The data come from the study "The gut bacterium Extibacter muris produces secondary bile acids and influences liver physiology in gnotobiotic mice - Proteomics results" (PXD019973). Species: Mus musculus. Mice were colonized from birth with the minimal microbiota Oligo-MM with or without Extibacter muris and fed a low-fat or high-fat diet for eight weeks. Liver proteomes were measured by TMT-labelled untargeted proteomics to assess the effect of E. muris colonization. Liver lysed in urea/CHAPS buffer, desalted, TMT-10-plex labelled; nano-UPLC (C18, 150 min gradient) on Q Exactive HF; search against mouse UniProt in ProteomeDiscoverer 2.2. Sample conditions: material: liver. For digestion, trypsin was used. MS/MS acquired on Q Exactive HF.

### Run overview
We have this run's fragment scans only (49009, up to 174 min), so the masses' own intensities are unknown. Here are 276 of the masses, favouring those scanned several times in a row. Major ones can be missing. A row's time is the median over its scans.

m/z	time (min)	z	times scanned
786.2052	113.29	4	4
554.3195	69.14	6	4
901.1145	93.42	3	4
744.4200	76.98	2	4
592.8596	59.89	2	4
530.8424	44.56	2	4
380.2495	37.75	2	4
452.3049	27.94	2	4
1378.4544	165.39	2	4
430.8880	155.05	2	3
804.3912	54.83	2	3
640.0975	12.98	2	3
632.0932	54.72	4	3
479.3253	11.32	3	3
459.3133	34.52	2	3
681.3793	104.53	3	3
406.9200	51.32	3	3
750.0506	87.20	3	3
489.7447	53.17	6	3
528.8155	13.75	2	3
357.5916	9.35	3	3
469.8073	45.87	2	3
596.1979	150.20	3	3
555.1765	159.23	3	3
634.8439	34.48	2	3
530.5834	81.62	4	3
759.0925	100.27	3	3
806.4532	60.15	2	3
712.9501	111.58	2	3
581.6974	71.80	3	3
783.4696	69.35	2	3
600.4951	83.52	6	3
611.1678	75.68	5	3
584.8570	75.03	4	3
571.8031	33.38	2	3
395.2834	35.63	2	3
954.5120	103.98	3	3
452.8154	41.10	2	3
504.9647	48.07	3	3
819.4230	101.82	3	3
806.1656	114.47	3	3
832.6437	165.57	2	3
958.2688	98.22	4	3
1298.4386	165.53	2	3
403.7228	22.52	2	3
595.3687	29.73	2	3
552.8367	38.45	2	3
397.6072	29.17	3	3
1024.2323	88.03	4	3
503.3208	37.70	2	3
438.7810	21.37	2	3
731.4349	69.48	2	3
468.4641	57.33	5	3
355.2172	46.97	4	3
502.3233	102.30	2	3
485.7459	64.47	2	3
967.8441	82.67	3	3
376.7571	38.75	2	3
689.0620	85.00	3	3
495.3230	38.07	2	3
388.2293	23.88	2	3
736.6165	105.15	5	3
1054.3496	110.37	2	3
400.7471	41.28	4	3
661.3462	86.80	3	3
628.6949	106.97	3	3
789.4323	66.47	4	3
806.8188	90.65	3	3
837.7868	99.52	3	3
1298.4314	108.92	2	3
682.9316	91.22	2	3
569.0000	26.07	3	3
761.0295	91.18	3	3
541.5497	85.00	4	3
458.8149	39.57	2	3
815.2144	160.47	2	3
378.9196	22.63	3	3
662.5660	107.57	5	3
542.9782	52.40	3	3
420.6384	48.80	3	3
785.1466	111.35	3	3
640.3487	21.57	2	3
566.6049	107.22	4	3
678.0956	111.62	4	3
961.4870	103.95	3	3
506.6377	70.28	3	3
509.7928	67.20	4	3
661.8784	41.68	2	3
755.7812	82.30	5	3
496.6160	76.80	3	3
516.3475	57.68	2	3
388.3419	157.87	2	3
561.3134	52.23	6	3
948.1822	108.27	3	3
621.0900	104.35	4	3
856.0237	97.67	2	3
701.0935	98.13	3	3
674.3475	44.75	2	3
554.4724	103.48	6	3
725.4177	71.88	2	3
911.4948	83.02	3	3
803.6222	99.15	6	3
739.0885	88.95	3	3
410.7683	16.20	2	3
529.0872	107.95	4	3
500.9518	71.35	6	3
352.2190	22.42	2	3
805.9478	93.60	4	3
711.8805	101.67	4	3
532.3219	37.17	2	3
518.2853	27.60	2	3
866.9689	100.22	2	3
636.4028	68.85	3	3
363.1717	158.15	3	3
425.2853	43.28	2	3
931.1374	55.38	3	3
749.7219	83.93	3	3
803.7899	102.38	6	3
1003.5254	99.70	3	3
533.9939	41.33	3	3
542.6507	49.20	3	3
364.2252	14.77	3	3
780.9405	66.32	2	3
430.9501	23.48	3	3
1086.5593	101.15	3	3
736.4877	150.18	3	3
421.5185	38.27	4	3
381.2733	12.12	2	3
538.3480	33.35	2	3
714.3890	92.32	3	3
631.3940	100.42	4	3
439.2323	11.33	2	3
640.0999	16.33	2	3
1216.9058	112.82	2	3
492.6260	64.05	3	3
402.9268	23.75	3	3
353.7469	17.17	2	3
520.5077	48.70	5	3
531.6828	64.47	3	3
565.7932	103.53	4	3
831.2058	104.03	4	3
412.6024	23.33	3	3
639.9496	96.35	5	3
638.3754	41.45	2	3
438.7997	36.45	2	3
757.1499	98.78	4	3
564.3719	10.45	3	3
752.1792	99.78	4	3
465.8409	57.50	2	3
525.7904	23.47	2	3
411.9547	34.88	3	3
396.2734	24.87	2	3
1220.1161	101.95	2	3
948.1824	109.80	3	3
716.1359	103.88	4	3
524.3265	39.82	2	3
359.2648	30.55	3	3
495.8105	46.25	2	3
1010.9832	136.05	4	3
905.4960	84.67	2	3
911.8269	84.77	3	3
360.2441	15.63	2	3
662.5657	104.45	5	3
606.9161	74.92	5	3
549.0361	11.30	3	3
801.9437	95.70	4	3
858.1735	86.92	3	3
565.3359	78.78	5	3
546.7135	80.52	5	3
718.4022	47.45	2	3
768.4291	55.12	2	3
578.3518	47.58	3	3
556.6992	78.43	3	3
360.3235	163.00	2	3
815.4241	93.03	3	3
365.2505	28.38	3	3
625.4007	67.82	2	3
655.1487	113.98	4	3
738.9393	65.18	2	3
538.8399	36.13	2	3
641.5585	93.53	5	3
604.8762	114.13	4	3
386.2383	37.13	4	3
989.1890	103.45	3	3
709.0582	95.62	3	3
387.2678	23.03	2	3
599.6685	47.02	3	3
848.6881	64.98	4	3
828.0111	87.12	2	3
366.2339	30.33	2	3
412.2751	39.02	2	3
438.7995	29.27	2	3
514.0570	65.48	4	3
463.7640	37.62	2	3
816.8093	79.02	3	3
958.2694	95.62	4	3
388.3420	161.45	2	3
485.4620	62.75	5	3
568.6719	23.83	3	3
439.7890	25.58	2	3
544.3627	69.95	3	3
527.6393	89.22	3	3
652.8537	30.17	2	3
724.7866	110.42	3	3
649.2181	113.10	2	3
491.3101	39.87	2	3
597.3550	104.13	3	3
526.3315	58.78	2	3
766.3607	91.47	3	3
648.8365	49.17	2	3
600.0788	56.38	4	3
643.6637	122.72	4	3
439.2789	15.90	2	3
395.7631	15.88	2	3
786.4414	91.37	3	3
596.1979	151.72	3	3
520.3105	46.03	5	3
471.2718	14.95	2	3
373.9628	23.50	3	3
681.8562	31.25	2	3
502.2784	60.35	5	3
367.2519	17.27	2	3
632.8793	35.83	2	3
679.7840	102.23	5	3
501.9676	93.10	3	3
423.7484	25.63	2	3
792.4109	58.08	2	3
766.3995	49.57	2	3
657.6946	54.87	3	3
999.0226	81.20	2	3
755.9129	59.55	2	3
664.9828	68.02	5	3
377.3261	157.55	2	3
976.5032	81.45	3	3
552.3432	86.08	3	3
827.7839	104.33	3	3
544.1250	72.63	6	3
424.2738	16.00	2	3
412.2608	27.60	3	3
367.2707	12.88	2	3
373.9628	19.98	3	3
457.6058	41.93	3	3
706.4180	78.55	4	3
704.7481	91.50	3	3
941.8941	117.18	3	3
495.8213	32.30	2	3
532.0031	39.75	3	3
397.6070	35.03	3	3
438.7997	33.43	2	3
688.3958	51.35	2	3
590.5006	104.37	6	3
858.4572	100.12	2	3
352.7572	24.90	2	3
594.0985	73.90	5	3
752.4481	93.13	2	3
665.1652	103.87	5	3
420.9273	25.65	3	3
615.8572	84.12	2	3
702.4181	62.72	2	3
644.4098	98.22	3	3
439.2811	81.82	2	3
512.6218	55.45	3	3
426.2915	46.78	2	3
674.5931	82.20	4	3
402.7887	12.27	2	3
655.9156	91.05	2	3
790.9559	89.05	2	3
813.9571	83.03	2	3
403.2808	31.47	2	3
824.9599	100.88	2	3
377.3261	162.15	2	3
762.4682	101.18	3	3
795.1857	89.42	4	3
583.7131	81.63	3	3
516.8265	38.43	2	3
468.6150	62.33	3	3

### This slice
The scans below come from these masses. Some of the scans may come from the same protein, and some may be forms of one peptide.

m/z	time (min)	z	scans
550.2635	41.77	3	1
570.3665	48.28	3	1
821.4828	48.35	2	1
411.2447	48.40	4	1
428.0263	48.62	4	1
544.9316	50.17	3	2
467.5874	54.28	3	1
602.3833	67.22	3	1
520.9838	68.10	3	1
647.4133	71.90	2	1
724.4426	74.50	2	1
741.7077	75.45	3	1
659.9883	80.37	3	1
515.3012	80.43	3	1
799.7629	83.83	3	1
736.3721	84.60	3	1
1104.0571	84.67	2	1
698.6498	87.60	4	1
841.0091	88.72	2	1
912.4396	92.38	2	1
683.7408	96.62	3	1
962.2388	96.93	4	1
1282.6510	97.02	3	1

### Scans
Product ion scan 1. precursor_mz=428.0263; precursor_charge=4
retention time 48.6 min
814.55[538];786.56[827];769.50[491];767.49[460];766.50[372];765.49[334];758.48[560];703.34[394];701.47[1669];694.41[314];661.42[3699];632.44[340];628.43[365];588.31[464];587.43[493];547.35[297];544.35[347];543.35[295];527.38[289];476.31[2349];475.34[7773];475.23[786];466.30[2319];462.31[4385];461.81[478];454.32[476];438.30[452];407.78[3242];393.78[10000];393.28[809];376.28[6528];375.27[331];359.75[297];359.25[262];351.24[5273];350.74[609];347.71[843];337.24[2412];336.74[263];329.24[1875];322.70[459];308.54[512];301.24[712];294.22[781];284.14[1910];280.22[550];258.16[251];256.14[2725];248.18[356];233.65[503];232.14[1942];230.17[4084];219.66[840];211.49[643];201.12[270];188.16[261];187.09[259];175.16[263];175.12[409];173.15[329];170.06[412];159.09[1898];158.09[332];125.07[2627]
Shortlist:
1. (+229.16)-K(+229.16)NIHPWVK(+229.16), very strong, 99%
Protein: Carbamoyl-phosphate synthase [ammonia], mitochondrial (Cps1, Q8C196)
Marked peaks:
475.34 → y2
376.28 → y1
351.24 → b2++
230.17 → cleaved tag
661.42 → y3
407.78 → b3++
256.14 → int PW-CO
476.31 → b4++
284.14 → int PW
159.09 → imm(W)
701.47 → b2
786.56 → a3
294.22 → b1++
758.48 → y4
814.55 → b3
587.43 → b1
322.70 → y3-NH3++
359.25 → y1-NH3

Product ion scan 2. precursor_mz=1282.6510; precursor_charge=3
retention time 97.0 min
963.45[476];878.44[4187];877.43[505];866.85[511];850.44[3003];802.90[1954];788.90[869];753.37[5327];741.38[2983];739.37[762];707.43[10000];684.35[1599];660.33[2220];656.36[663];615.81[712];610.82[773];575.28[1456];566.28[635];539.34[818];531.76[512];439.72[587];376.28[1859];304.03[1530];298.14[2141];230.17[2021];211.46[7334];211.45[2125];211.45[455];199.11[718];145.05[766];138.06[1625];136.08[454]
Shortlist:
1. (+229.16)-GYSFGHPSSVAGEVVFNTGLGGYPEALTDPAYK(+229.16), strong, 90%
Protein: Carbamoyl-phosphate synthase [ammonia], mitochondrial (Cps1, Q8C196)
Marked peaks:
707.43 → y4
753.37 → b13++
878.44 → b6
850.44 → a6
741.38 → b5
660.33 → b11++
298.14 → int PEA
230.17 → cleaved tag
802.90 → b14++
376.28 → y1
684.35 → b4
575.28 → b9++
539.34 → y2
615.81 → b10-H2O++
656.36 → a4
566.28 → b9-H2O++
439.72 → b6++
531.76 → b8++
136.08 → imm(Y)

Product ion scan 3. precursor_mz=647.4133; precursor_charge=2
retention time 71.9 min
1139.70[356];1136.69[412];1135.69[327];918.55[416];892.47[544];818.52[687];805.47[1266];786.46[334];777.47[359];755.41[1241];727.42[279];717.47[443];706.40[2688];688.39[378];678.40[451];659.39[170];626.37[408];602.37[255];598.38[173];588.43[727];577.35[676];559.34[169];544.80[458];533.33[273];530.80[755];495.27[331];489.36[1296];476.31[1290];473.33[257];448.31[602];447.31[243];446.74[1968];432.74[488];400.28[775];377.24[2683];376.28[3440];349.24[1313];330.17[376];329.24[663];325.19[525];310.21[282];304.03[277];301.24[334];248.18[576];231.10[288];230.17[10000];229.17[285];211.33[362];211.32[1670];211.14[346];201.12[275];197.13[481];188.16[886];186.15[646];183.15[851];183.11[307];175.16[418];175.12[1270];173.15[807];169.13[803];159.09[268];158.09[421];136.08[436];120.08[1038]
Shortlist:
1. (+229.16)-FVTEVIK(+229.16), very strong, 99%
Protein: Carbamoyl-phosphate synthase [ammonia], mitochondrial (Cps1, Q8C196)
Marked peaks:
230.17 → cleaved tag
376.28 → y1
706.40 → b4
377.24 → b1
349.24 → a1
489.36 → y2
476.31 → b2
805.47 → b5
120.08 → imm(F)
588.43 → y3
818.52 → y5
577.35 → b3
448.31 → a2
678.40 → a4
717.47 → y4
918.55 → b6
688.39 → b4-H2O
330.17 → int VTE
777.47 → a5
559.34 → b3-H2O

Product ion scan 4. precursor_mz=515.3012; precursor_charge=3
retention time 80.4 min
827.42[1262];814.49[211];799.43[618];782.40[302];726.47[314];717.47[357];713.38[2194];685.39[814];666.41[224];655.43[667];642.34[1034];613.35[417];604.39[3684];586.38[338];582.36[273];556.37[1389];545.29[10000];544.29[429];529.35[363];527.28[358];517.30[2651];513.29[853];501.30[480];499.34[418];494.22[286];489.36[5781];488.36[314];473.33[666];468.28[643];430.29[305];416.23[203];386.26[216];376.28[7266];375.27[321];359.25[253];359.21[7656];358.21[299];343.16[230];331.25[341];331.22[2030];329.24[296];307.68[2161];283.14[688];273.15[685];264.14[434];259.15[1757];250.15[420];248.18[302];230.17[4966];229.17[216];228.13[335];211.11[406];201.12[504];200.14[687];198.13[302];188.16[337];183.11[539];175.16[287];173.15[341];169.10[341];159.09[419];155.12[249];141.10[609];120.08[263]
Shortlist:
1. (+229.16)-EWPANLDLK(+229.16), very strong, 99%
Protein: Carbamoyl-phosphate synthase [ammonia], mitochondrial (Cps1, Q8C196)
Marked peaks:
545.29 → b2
359.21 → b1
376.28 → y1
489.36 → y2
230.17 → cleaved tag
604.39 → y3
517.30 → a2
713.38 → b4
331.22 → a1
827.42 → b5
642.34 → b3
685.39 → a4
283.14 → int PAN
200.14 → int NL-CO
799.43 → a5
141.10 → int PA-CO
159.09 → imm(W)
527.28 → b2-H2O
717.47 → y4
169.10 → int PA
586.38 → y3-H2O
228.13 → int NL
359.25 → y1-NH3
343.16 → int NLD
814.49 → y5-NH3

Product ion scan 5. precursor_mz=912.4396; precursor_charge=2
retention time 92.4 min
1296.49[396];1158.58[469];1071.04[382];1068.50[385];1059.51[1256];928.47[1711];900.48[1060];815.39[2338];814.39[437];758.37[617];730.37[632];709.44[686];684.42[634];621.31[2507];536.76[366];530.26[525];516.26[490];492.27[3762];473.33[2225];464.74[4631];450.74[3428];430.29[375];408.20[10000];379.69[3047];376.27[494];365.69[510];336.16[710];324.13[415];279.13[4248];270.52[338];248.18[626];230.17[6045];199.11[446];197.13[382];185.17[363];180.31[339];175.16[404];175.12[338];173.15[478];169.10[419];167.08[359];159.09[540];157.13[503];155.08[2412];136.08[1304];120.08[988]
Shortlist:
1. (+229.16)-FDEHGIMVLGC(+57.02)GPY, very strong, 99%
Protein: Carbamoyl-phosphate synthase [ammonia], mitochondrial (Cps1, Q8C196)
Marked peaks:
230.17 → cleaved tag
279.13 → y2
492.27 → b2
621.31 → b3
815.39 → b5
928.47 → b6
136.08 → imm(Y)
1059.51 → b7
900.48 → a6
120.08 → imm(F)
336.16 → y3
730.37 → a4
758.37 → b4
530.26 → b7++
1158.58 → b8
324.13 → int EHG

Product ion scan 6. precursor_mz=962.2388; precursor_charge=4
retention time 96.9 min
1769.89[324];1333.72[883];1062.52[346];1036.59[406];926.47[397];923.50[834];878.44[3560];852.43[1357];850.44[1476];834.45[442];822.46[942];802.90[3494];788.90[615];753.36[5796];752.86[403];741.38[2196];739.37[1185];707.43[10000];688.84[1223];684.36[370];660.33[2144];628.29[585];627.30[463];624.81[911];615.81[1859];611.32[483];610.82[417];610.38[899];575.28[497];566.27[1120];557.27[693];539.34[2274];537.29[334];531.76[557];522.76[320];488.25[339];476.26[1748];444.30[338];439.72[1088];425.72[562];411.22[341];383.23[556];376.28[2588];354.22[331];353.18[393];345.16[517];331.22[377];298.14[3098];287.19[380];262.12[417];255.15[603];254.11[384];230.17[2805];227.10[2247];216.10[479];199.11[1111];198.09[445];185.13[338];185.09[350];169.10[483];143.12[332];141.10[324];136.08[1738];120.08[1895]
The same neutral mass as scan 2, in a different charge state and at about the same time. Shared peaks include scan 2's b8++, b9++, b11++, b13++, b14++, y1, y2 and y4.
Shortlist:
1. (+229.16)-GYSFGHPSSVAGEVVFNTGLGGYPEALTDPAYK(+229.16), very strong, 99%
Protein: Carbamoyl-phosphate synthase [ammonia], mitochondrial (Cps1, Q8C196)
Marked peaks:
707.43 → y4
753.36 → b13++
878.44 → b6
802.90 → b14++
298.14 → int PEA
230.17 → cleaved tag
376.28 → y1
539.34 → y2
227.10 → int PE
741.38 → b5
660.33 → b11++
120.08 → imm(F)
615.81 → b10-H2O++
136.08 → imm(Y)
850.44 → a6
852.43 → b15++
688.84 → b12++
566.27 → b9-H2O++
199.11 → int PE-CO
439.72 → b6++
822.46 → y5
624.81 → b10++
610.38 → y3
1333.72 → y10
923.50 → y6
531.76 → b8++
575.28 → b9++
169.10 → int PA
216.10 → int NT
627.30 → int PEALTD
198.09 → int NT-H2O
262.12 → int FN
1036.59 → y7
287.19 → b1
684.36 → b4
185.09 → int PS
1062.52 → b8
411.22 → int PEAL
488.25 → b7++
185.13 → int AL
537.29 → b3
354.22 → y4++
141.10 → int PA-CO
522.76 → b8-H2O++

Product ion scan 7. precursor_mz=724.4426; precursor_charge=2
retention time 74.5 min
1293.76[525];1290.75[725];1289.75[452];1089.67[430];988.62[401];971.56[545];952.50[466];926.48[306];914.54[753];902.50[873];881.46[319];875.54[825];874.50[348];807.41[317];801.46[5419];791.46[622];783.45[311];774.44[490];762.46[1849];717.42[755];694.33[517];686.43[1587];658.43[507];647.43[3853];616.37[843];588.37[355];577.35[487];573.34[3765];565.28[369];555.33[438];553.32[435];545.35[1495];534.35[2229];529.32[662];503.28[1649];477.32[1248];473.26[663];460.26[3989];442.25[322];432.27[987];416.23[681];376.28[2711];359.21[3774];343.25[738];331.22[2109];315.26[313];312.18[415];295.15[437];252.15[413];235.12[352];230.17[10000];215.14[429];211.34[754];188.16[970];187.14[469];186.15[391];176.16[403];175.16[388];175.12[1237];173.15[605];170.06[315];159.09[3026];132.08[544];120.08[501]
Shortlist:
1. (+229.16)-ETLIDLGTK(+229.16), very strong, 99%
Protein: Carbamoyl-phosphate synthase [ammonia], mitochondrial (Cps1, Q8C196)
Marked peaks:
230.17 → cleaved tag
801.46 → b5
460.26 → b2
647.43 → y4
359.21 → b1
573.34 → b3
376.28 → y1
534.35 → y3
331.22 → a1
762.46 → y5
686.43 → b4
477.32 → y2
432.27 → a2
875.54 → y6
914.54 → b6
971.56 → b7
658.43 → a4
187.14 → int TL-CO
555.33 → b3-H2O
1089.67 → y8
215.14 → int TL
988.62 → y7
442.25 → b2-H2O
783.45 → b5-H2O
Likely co-fragmented peptide: (+229.16)-LC(+57.02)LTGQWEAAQELQHR/3 at m/z 723.71, with y1 175.12, y2 312.18, b2 503.28, y4 553.32, b3 616.37, b4 717.42, b5 774.44, y7 881.46, b6 902.50, y8 952.50

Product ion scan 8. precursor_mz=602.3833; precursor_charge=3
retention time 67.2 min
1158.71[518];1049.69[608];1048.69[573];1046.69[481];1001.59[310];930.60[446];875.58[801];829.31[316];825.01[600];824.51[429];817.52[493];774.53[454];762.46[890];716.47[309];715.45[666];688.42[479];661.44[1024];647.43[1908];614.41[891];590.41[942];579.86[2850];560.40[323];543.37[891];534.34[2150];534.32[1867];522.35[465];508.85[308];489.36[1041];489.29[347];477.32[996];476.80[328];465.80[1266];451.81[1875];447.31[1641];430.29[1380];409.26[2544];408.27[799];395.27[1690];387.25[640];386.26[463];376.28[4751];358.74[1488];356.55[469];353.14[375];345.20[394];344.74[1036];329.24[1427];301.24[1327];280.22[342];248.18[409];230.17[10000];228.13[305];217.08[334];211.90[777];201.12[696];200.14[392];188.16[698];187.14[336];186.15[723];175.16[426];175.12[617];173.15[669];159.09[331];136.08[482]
Relative to scan 7, the neutral mass is about 357.26 Da heavier. Shared peaks include scan 7's y1, y2, y3, y4 and y5. Shifted by that mass: scan 7's b1 to 716.47 (b2 here), b2 to 817.52 (b3 here), b3 to 930.60 (b4 here), b5 to 1158.71 (b6 here).
Shortlist:
1. (+229.16)-K(+229.16)ETLIDLGTK(+229.16), very strong, 99%
Protein: Carbamoyl-phosphate synthase [ammonia], mitochondrial (Cps1, Q8C196)
Marked peaks:
230.17 → cleaved tag
376.28 → y1
579.86 → b6++
409.26 → b3++
534.34 → y3
647.43 → y4
358.74 → b2++
465.80 → b4++
477.32 → y2
762.46 → y5
1158.71 → b6
817.52 → b3
522.35 → b5++
930.60 → b4
716.47 → b2

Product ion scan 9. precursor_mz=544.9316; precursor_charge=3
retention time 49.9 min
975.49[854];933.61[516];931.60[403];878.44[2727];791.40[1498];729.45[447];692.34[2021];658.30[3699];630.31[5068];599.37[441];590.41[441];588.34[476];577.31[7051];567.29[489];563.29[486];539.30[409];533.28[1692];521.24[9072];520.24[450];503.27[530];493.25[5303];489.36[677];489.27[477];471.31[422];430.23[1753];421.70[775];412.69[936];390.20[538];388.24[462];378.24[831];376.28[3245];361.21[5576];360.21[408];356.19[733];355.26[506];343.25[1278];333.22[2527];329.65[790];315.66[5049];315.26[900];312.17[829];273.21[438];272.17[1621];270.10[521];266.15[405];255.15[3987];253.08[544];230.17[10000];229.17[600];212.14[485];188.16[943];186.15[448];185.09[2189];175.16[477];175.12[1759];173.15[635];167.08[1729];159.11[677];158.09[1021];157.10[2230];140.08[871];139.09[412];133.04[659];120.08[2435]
Shortlist:
1. (+229.16)-MC(+57.02)HPSVDGFTPR, very strong, 99%
Protein: Carbamoyl-phosphate synthase [ammonia], mitochondrial (Cps1, Q8C196)
Marked peaks:
230.17 → cleaved tag
521.24 → b2
577.31 → y5
361.21 → b1
493.25 → a2
630.31 → a3
255.15 → y2-NH3
658.30 → b3
878.44 → y8
333.22 → a1
120.08 → imm(F)
157.10 → int PS-CO
185.09 → int PS
692.34 → y6
175.12 → y1
167.08 → int PS-H2O
272.17 → y2
791.40 → y7
158.09 → y1-NH3
412.69 → b5-H2O++
975.49 → y9
329.65 → b3++
421.70 → b5++
356.19 → y3-NH3
133.04 → imm(C(cam))
503.27 → y4-NH3

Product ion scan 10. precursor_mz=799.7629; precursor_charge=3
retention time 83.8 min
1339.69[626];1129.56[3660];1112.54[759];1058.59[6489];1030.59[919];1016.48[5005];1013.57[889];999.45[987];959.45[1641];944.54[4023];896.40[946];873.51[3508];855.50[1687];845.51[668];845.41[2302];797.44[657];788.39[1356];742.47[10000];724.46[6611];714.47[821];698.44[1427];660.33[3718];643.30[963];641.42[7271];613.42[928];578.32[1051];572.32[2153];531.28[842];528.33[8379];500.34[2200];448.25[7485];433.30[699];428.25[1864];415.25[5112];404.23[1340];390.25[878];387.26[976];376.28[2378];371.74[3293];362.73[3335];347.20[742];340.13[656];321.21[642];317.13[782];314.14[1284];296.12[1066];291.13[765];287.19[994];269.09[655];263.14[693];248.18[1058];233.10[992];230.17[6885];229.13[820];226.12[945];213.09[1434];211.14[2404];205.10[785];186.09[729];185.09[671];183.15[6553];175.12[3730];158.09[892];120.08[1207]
Shortlist:
1. (+229.16)-GQILTMANPIIGNGGAPDTTAR, very strong, 99%
Protein: Carbamoyl-phosphate synthase [ammonia], mitochondrial (Cps1, Q8C196)
Marked peaks:
742.47 → b5
528.33 → b3
448.25 → y4
641.42 → b4
230.17 → cleaved tag
724.46 → b5-H2O
183.15 → int PI-CO
1058.59 → b8
415.25 → b2
1016.48 → y11
944.54 → b7
175.12 → y1
660.33 → y6
1129.56 → y12
873.51 → b6
211.14 → int PI
845.41 → y9
500.34 → a3
855.50 → b6-H2O
959.45 → y10
213.09 → int PD
788.39 → y8
314.14 → int PDT
296.12 → int PDT-H2O
287.19 → b1
233.10 → int TM
999.45 → y11-NH3
387.26 → a2
643.30 → y6-NH3
226.12 → int GAP
613.42 → a4
1030.59 → a8
158.09 → y1-NH3
714.47 → a5
229.13 → y2-NH3
205.10 → int TM-CO
317.13 → int MAN
1112.54 → y12-NH3
347.20 → y3
186.09 → int AN
185.09 → int PD-CO
845.51 → a6
1339.69 → y14

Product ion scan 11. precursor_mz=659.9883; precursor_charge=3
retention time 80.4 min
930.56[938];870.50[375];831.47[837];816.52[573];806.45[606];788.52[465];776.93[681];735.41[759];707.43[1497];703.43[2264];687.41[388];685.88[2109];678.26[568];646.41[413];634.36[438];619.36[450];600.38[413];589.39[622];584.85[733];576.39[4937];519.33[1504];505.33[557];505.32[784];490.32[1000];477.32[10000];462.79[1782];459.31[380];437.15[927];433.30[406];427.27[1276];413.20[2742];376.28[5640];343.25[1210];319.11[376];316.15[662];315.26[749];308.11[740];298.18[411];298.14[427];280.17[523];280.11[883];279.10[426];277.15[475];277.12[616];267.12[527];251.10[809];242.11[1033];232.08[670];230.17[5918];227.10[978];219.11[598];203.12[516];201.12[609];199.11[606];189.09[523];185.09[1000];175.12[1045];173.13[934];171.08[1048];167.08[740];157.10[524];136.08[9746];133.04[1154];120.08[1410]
Shortlist:
1. TSAC(+57.02)FEPSLDYMVTK(+229.16), strong, 90%
Protein: Carbamoyl-phosphate synthase [ammonia], mitochondrial (Cps1, Q8C196)
Marked peaks:
477.32 → y2
136.08 → imm(Y)
230.17 → cleaved tag
376.28 → y1
576.39 → y3
413.20 → int PSLD
707.43 → y4
120.08 → imm(F)
133.04 → imm(C(cam))
171.08 → b2-H2O
242.11 → b3-H2O
185.09 → int PS
227.10 → int EP
173.13 → int SL-CO
437.15 → int C(+57.02)FE
280.11 → int C(+57.02)F-CO
251.10 → int DY-CO
167.08 → int PS-H2O
308.11 → int C(+57.02)F
232.08 → int AC(+57.02)
316.15 → int SLD
277.12 → int FE
201.12 → int SL
199.11 → int EP-CO
678.26 → b6-H2O
157.10 → int PS-CO
189.09 → b2
280.17 → int PSL-H2O
298.14 → int SLD-H2O
279.10 → int DY
298.18 → int PSL
459.31 → y2-H2O
319.11 → int SAC(+57.02)
870.50 → y5

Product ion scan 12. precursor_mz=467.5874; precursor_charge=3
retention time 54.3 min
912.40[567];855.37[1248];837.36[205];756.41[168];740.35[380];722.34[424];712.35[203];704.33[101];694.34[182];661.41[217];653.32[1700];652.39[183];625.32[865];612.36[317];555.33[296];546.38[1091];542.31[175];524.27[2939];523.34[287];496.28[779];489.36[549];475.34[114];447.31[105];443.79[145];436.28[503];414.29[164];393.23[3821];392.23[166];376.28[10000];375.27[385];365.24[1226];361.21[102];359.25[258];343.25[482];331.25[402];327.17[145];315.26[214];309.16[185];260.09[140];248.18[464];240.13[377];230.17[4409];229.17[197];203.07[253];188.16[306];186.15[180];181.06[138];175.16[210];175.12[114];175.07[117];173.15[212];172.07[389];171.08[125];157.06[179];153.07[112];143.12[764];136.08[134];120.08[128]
Shortlist:
1. (+229.16)-YMESDGIK(+229.16), very strong, 99%
Protein: Carbamoyl-phosphate synthase [ammonia], mitochondrial (Cps1, Q8C196)
Marked peaks:
376.28 → y1
230.17 → cleaved tag
393.23 → b1
524.27 → b2
653.32 → b3
855.37 → b5
365.24 → a1
546.38 → y3
625.32 → a3
496.28 → a2
912.40 → b6
489.36 → y2
722.34 → b4-H2O
740.35 → b4
359.25 → y1-NH3
203.07 → int SD
661.41 → y4
837.36 → b5-H2O
712.35 → a4
260.09 → int SDG
136.08 → imm(Y)
175.07 → int SD-CO

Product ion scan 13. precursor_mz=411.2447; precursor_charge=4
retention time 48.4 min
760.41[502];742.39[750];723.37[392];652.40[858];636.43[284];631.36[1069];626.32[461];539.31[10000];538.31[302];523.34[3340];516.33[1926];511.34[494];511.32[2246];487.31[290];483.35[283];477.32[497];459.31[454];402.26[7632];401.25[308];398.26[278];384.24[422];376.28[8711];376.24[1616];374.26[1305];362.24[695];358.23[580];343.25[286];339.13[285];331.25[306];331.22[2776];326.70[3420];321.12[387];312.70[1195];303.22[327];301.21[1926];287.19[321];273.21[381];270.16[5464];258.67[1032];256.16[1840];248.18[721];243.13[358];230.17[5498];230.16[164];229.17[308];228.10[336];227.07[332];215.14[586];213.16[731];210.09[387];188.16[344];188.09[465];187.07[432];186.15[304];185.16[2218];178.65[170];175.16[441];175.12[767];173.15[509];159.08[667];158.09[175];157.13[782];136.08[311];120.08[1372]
Shortlist:
1. (+229.16)-TAHIVLEDGTK(+229.16), very strong, 99%
Protein: Carbamoyl-phosphate synthase [ammonia], mitochondrial (Cps1, Q8C196)
Marked peaks:
539.31 → b3
376.28 → y1
402.26 → b2
230.17 → cleaved tag
270.16 → b3++
326.70 → b4++
331.22 → b1
511.32 → a3
185.16 → int IV-CO
516.33 → y3-H2O
376.24 → b5++
374.26 → a2
631.36 → y4-H2O
258.67 → y3-H2O++
652.40 → b4
213.16 → int IV
159.08 → int GT
215.14 → int LE-CO
760.41 → y5-H2O
477.32 → y2
459.31 → y2-H2O
384.24 → b2-H2O
243.13 → int LE
303.22 → a1
230.16 → y2-H2O++

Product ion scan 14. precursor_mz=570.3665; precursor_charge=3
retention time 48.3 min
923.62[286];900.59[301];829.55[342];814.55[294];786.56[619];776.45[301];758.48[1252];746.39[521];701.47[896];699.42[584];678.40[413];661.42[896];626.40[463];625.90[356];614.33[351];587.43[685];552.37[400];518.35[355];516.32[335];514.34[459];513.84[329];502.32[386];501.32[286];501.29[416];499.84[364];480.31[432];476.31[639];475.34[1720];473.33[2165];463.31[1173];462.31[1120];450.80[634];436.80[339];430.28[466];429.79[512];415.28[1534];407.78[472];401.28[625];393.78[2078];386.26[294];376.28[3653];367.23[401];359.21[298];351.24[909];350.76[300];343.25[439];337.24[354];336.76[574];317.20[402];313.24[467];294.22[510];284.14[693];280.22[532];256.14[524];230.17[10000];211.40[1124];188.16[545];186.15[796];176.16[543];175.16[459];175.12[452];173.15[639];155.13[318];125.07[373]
Same neutral mass as scan 1, at another charge and at about the same time. Recurring here: that scan's b2++, b3, b3++, b4++, y1, y2, y3 and y4.
Shortlist:
1. (+229.16)-K(+229.16)NIHPWVK(+229.16), very strong, 99%
Protein: Carbamoyl-phosphate synthase [ammonia], mitochondrial (Cps1, Q8C196)
Marked peaks:
230.17 → cleaved tag
376.28 → y1
475.34 → y2
758.48 → y4
351.24 → b2++
661.42 → y3
701.47 → b2
587.43 → b1
476.31 → b4++
786.56 → a3
294.22 → b1++
407.78 → b3++
516.32 → b5-NH3++
814.55 → b3

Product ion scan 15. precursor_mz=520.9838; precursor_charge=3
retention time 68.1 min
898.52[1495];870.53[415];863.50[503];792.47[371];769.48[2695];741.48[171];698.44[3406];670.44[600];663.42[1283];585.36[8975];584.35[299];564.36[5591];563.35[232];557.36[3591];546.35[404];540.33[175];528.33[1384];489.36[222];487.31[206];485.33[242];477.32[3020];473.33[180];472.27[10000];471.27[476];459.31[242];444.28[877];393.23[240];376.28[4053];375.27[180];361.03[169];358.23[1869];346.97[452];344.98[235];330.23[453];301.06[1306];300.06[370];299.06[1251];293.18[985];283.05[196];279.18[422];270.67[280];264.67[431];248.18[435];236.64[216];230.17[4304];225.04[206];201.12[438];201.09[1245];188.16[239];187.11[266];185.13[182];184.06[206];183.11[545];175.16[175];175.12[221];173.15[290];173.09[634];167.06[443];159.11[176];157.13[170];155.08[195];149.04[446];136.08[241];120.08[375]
Shortlist:
1. (+229.16)-QNLIAEVSTK(+229.16), very strong, 99%
Protein: Carbamoyl-phosphate synthase [ammonia], mitochondrial (Cps1, Q8C196)
Marked peaks:
472.27 → b2
585.36 → b3
564.36 → y3
230.17 → cleaved tag
376.28 → y1
557.36 → a3
698.44 → b4
477.32 → y2
769.48 → b5
358.23 → b1
898.52 → b6
663.42 → y4
201.09 → int AE
444.28 → a2
173.09 → int AE-CO
670.44 → a4
863.50 → y6
330.23 → a1
870.53 → a6
546.35 → y3-H2O
792.47 → y5
187.11 → int VS
459.31 → y2-H2O
185.13 → int IA
159.11 → int VS-CO
741.48 → a5
157.13 → int IA-CO

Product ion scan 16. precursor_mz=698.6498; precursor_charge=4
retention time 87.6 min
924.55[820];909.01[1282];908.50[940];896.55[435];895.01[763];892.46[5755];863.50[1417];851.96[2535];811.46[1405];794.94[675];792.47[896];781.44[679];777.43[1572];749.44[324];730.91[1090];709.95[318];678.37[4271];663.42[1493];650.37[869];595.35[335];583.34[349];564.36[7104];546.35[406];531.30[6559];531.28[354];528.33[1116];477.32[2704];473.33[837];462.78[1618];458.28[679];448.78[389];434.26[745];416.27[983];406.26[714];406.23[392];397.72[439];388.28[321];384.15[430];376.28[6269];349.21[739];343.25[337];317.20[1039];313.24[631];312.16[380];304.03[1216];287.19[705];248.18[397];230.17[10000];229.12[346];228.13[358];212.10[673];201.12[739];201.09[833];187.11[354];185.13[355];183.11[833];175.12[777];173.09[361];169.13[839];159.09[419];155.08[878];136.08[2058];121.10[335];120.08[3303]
Against scan 15, the neutral mass is about 1230.64 Da heavier. Recurring here: scan 15's y1, y2, y3, y4, y5 and y6.
Shortlist:
1. (+229.16)-SVDFVDPNK(+229.16)QNLIAEVSTK(+229.16), very strong, 99%
Protein: Carbamoyl-phosphate synthase [ammonia], mitochondrial (Cps1, Q8C196)
Marked peaks:
230.17 → cleaved tag
564.36 → y3
531.30 → b3
376.28 → y1
892.46 → b6
678.37 → b4
120.08 → imm(F)
477.32 → y2
851.96 → b11++
777.43 → b5
663.42 → y4
863.50 → y6
811.46 → int PNK(+229.16)QN
909.01 → b12++ M+1
730.91 → b9++
317.20 → b1
416.27 → b2
908.50 → b12++
792.47 → y5
650.37 → a4
201.09 → int AE
924.55 → int PNK(+229.16)QNL
201.12 → int EV-CO
794.94 → b10++
212.10 → int PN
546.35 → y3-H2O
312.16 → int VDP
173.09 → int AE-CO
228.13 → int NL
185.13 → int IA
187.11 → int VS
229.12 → int EV
749.44 → a5
388.28 → a2

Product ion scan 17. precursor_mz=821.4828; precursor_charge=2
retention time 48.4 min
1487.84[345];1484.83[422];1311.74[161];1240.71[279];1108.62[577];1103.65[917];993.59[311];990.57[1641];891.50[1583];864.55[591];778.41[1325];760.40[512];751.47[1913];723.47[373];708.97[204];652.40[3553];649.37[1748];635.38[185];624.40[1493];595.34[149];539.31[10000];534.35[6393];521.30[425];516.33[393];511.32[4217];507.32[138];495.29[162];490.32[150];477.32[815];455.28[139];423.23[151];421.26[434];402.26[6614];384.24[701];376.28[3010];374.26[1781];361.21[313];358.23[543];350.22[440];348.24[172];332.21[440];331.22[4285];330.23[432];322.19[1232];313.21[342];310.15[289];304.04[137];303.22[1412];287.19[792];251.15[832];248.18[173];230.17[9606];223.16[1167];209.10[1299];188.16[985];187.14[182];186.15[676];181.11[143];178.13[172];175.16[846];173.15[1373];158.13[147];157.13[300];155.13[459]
Same neutral mass as scan 13, in a different charge state and at about the same time. Recurring here: scan 13's b1, b2, b3, b4, y1 and y2.
Shortlist:
1. (+229.16)-TAHIVLEDGTK(+229.16), very strong, 99%
Protein: Carbamoyl-phosphate synthase [ammonia], mitochondrial (Cps1, Q8C196)
Marked peaks:
539.31 → b3
230.17 → cleaved tag
402.26 → b2
534.35 → y3
331.22 → b1
511.32 → a3
652.40 → b4
376.28 → y1
751.47 → b5
374.26 → a2
649.37 → y4
990.57 → y7
891.50 → y6
624.40 → a4
303.22 → a1
778.41 → y5
209.10 → int AH
322.19 → int AHI
223.16 → int HI-CO
1103.65 → y8
251.15 → int HI
477.32 → y2
384.24 → b2-H2O
864.55 → b6
1108.62 → b8
760.40 → y5-H2O
350.22 → int HIV
421.26 → int AHIV
521.30 → b3-H2O
516.33 → y3-H2O
723.47 → a5
993.59 → b7
1240.71 → y9
1311.74 → y10
181.11 → int AH-CO

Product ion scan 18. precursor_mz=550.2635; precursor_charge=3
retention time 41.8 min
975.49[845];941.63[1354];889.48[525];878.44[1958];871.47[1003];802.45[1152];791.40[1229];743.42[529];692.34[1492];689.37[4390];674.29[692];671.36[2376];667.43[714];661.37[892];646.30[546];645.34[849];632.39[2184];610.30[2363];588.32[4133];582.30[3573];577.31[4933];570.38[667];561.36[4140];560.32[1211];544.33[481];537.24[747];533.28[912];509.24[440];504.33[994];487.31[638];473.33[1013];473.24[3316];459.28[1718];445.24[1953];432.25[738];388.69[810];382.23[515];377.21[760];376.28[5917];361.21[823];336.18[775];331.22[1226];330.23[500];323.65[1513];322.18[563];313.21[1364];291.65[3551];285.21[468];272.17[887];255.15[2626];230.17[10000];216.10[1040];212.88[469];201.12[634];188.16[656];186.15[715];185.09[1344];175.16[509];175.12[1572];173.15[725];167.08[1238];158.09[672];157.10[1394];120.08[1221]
Compared with scan 9, the neutral mass is about 16.00 Da heavier. The peaks in common include scan 9's y1, y2, y5, y6, y7, y8 and y9. Moved by the same mass: scan 9's b1 to 377.21, b2 to 537.24, b3 to 674.29.
Shortlist:
1. (+229.16)-M(+15.99)C(+57.02)HPSVDGFTPR, very strong, 99%
Protein: Carbamoyl-phosphate synthase [ammonia], mitochondrial (Cps1, Q8C196)
Marked peaks:
230.17 → cleaved tag
577.31 → y5
473.24 → b2-CH4SO
255.15 → y2-NH3
610.30 → b3-CH4SO
878.44 → y8
175.12 → y1
692.34 → y6
791.40 → y7
120.08 → imm(F)
272.17 → y2
975.49 → y9
377.21 → b1
537.24 → b2
674.29 → b3
158.09 → y1-NH3
646.30 → a3
509.24 → a2

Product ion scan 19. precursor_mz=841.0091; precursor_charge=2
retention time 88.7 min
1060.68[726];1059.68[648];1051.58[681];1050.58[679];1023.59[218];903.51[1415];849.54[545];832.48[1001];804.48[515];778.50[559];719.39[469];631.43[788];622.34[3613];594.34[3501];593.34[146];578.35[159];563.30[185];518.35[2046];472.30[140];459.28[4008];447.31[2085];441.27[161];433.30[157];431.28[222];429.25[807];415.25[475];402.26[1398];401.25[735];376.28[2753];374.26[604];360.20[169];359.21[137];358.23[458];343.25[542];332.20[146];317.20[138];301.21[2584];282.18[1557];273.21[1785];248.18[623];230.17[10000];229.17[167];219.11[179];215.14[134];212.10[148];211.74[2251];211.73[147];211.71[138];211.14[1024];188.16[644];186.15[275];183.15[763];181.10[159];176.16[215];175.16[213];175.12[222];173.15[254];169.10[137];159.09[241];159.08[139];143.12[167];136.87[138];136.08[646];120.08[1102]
Shortlist:
1. (+229.16)-ATGYPLAFIAAK(+229.16), very strong, 99%
Protein: Carbamoyl-phosphate synthase [ammonia], mitochondrial (Cps1, Q8C196)
Marked peaks:
230.17 → cleaved tag
459.28 → b3
622.34 → b4
594.34 → a4
376.28 → y1
301.21 → b1
447.31 → y2
518.35 → y3
273.21 → a1
282.18 → int PLA
903.51 → b7
402.26 → b2
120.08 → imm(F)
211.14 → int PL
832.48 → b6
429.25 → int PLAF
631.43 → y4
183.15 → int PL-CO
1060.68 → y8 M+1
1051.58 → b8 M+1
1050.58 → b8
1059.68 → y8
136.08 → imm(Y)
374.26 → a2
778.50 → y5
849.54 → y6
804.48 → a6
719.39 → b5
431.28 → a3
219.11 → int AF
441.27 → b3-H2O
332.20 → int LAF
159.08 → int TG

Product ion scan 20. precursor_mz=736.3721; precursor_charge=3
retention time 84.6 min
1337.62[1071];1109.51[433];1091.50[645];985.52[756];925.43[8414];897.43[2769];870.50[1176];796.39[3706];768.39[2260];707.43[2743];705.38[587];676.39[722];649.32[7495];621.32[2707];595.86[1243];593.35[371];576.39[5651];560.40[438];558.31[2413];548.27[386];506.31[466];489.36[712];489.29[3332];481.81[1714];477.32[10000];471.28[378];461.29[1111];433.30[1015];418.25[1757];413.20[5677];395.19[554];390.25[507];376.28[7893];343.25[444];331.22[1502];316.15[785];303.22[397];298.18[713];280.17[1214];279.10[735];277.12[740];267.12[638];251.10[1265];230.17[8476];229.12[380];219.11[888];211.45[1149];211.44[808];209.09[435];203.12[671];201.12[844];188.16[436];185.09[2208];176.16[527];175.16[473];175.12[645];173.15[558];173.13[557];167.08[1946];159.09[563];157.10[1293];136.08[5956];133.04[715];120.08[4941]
Against scan 11, this peptide measures about 229.15 Da heavier. The peaks in common include that scan's y1, y2, y3, y4 and y5. Moved by the same mass: that scan's b2 to 418.25.
Shortlist:
1. (+229.16)-TSAC(+57.02)FEPSLDYMVTK(+229.16), strong, 90%
Protein: Carbamoyl-phosphate synthase [ammonia], mitochondrial (Cps1, Q8C196)
Marked peaks:
477.32 → y2
230.17 → cleaved tag
925.43 → b6
376.28 → y1
649.32 → b4
136.08 → imm(Y)
413.20 → int PSLD
576.39 → y3
120.08 → imm(F)
796.39 → b5
489.29 → b3
897.43 → a6
707.43 → y4
621.32 → a4
768.39 → a5
185.09 → int PS
167.08 → int PS-H2O
418.25 → b2
331.22 → b1
157.10 → int PS-CO
251.10 → int DY-CO
280.17 → int PSL-H2O
870.50 → y5
461.29 → a3
1337.62 → b10
201.12 → int SL
316.15 → int SLD
985.52 → y6
277.12 → int FE
279.10 → int DY
133.04 → imm(C(cam))
298.18 → int PSL
1091.50 → b8-H2O
173.13 → int SL-CO
390.25 → a2
1109.51 → b8
303.22 → a1
229.12 → int LD
471.28 → b3-H2O

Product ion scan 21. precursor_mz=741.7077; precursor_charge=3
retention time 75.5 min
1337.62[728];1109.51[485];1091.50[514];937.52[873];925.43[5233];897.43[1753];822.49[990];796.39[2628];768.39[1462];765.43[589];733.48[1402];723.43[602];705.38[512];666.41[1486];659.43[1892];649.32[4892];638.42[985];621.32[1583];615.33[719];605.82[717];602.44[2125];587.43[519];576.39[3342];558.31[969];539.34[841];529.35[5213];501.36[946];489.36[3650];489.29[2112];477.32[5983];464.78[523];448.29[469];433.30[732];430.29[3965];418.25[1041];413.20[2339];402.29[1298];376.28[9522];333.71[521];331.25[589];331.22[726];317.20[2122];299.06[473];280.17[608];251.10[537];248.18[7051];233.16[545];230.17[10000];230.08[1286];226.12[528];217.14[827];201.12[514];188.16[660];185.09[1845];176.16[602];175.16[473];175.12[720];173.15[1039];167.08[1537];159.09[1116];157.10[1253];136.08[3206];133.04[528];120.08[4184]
Compared with scan 20, this peptide measures about 16.01 Da heavier. Recurring here: scan 20's b4, b5, b6, b8, b10, y1, y2 and y3. Shifted by that mass: scan 20's y4 to 723.43.
Shortlist:
1. (+229.16)-TSAC(+57.02)FEPSLDYM(+15.99)VTK(+229.16), very strong, 99%
Protein: Carbamoyl-phosphate synthase [ammonia], mitochondrial (Cps1, Q8C196)
Marked peaks:
230.17 → cleaved tag
376.28 → y1
477.32 → y2
925.43 → b6
649.32 → b4
120.08 → imm(F)
576.39 → y3
136.08 → imm(Y)
796.39 → b5
413.20 → int PSLD
489.29 → b3
659.43 → y4-CH4SO
897.43 → a6
621.32 → a4
768.39 → a5
418.25 → b2
822.49 → y5-CH4SO
937.52 → y6-CH4SO
1337.62 → b10
331.22 → b1
723.43 → y4
133.04 → imm(C(cam))
1091.50 → b8-H2O
1109.51 → b8

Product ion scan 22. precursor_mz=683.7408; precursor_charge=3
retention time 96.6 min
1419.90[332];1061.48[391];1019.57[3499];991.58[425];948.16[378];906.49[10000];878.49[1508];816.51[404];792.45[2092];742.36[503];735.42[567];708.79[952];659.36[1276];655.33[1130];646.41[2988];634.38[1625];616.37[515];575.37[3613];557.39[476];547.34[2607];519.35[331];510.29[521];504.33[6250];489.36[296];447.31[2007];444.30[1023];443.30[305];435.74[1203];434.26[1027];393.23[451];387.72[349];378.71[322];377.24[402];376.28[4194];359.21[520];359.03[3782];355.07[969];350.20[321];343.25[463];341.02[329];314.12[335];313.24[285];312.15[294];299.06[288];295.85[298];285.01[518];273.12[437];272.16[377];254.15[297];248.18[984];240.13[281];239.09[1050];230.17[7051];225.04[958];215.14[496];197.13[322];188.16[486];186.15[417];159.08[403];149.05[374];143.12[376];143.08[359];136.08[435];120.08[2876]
Shortlist:
1. (+229.16)-FGISTGNIITGLAAGAK(+229.16), very strong, 99%
Protein: Carbamoyl-phosphate synthase [ammonia], mitochondrial (Cps1, Q8C196)
Marked peaks:
906.49 → b7
230.17 → cleaved tag
504.33 → y3
376.28 → y1
575.37 → y4
1019.57 → b8
646.41 → y5
120.08 → imm(F)
547.34 → b3
792.45 → b6
447.31 → y2
634.38 → b4
878.49 → a7
434.26 → b2
735.42 → b5
616.37 → b4-H2O
215.14 → int IT
273.12 → int TGN
991.58 → a8
816.51 → y7
159.08 → int TG
377.24 → b1
272.16 → int ITG
143.08 → int AA
519.35 → a3
197.13 → int IT-H2O
254.15 → int ITG-H2O

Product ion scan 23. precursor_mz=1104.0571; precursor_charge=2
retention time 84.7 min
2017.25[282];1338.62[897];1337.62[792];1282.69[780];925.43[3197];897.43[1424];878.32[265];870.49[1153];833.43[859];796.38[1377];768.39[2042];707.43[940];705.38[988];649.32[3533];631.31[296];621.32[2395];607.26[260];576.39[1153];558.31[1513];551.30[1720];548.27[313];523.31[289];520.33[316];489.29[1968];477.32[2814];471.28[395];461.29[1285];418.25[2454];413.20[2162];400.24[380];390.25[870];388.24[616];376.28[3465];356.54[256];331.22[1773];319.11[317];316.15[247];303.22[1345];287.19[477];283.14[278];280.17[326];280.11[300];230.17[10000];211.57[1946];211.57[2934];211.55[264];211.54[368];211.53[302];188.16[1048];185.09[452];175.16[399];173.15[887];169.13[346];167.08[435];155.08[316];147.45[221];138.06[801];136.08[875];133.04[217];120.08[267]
Same neutral mass as scan 20, at another charge and at about the same time. Recurring here: that scan's b5, b6, b10, y1, y2, y3, y4 and y5.
Shortlist:
1. (+229.16)-TSAC(+57.02)FEPSLDYMVTK(+229.16), very strong, 99%
Protein: Carbamoyl-phosphate synthase [ammonia], mitochondrial (Cps1, Q8C196)
Marked peaks:
230.17 → cleaved tag
649.32 → b4
376.28 → y1
925.43 → b6
477.32 → y2
418.25 → b2
621.32 → a4
413.20 → int PSLD
768.39 → a5
489.29 → b3
331.22 → b1
897.43 → a6
796.38 → b5
303.22 → a1
461.29 → a3
576.39 → y3
870.49 → y5
707.43 → y4
1338.62 → b10 M+1
136.08 → imm(Y)
390.25 → a2
1337.62 → b10
1282.69 → y9
185.09 → int PS
167.08 → int PS-H2O
471.28 → b3-H2O
400.24 → b2-H2O
319.11 → int SAC(+57.02)
631.31 → b4-H2O
120.08 → imm(F)
316.15 → int SLD
133.04 → imm(C(cam))

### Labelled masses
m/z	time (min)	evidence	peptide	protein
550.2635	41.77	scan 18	(+229.16)-M(+15.99)C(+57.02)HPSVDGFTPR	Cps1
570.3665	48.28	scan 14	(+229.16)-K(+229.16)NIHPWVK(+229.16)	Cps1
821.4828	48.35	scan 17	(+229.16)-TAHIVLEDGTK(+229.16)	Cps1
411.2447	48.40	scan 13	(+229.16)-TAHIVLEDGTK(+229.16)	Cps1
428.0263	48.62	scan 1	(+229.16)-K(+229.16)NIHPWVK(+229.16)	Cps1
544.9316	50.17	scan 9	(+229.16)-MC(+57.02)HPSVDGFTPR	Cps1
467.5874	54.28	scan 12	(+229.16)-YMESDGIK(+229.16)	Cps1
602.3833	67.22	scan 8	(+229.16)-K(+229.16)ETLIDLGTK(+229.16)	Cps1
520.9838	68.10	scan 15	(+229.16)-QNLIAEVSTK(+229.16)	Cps1
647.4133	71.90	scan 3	(+229.16)-FVTEVIK(+229.16)	Cps1
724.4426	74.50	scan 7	(+229.16)-ETLIDLGTK(+229.16)	Cps1
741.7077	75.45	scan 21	(+229.16)-TSAC(+57.02)FEPSLDYM(+15.99)VTK(+229.16)	Cps1
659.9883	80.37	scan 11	TSAC(+57.02)FEPSLDYMVTK(+229.16)	Cps1
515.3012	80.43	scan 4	(+229.16)-EWPANLDLK(+229.16)	Cps1
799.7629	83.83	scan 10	(+229.16)-GQILTMANPIIGNGGAPDTTAR	Cps1
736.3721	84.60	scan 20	(+229.16)-TSAC(+57.02)FEPSLDYMVTK(+229.16)	Cps1
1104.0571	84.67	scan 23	(+229.16)-TSAC(+57.02)FEPSLDYMVTK(+229.16)	Cps1
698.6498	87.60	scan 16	(+229.16)-SVDFVDPNK(+229.16)QNLIAEVSTK(+229.16)	Cps1
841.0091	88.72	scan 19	(+229.16)-ATGYPLAFIAAK(+229.16)	Cps1
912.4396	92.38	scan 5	(+229.16)-FDEHGIMVLGC(+57.02)GPY	Cps1
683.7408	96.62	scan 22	(+229.16)-FGISTGNIITGLAAGAK(+229.16)	Cps1
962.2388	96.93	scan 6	(+229.16)-GYSFGHPSSVAGEVVFNTGLGGYPEALTDPAYK(+229.16)	Cps1
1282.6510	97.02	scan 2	(+229.16)-GYSFGHPSSVAGEVVFNTGLGGYPEALTDPAYK(+229.16)	Cps1

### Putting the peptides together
- Scans 1, 2, 3, 4, 5, 6, 7, 8, 9, 10, 11, 12, 13, 14, 15, 16, 17, 18, 19, 20, 21, 22 and 23: 16 peptides of Carbamoyl-phosphate synthase [ammonia], mitochondrial (Cps1, Q8C196). These scans cover residues 45-55, 58-112, 120-127, 189-207, 291-307, 491-497, 603-612, 729-740, 758-772, 815-826, 832-840, 935-942 and 971-984 of its 1500 residues.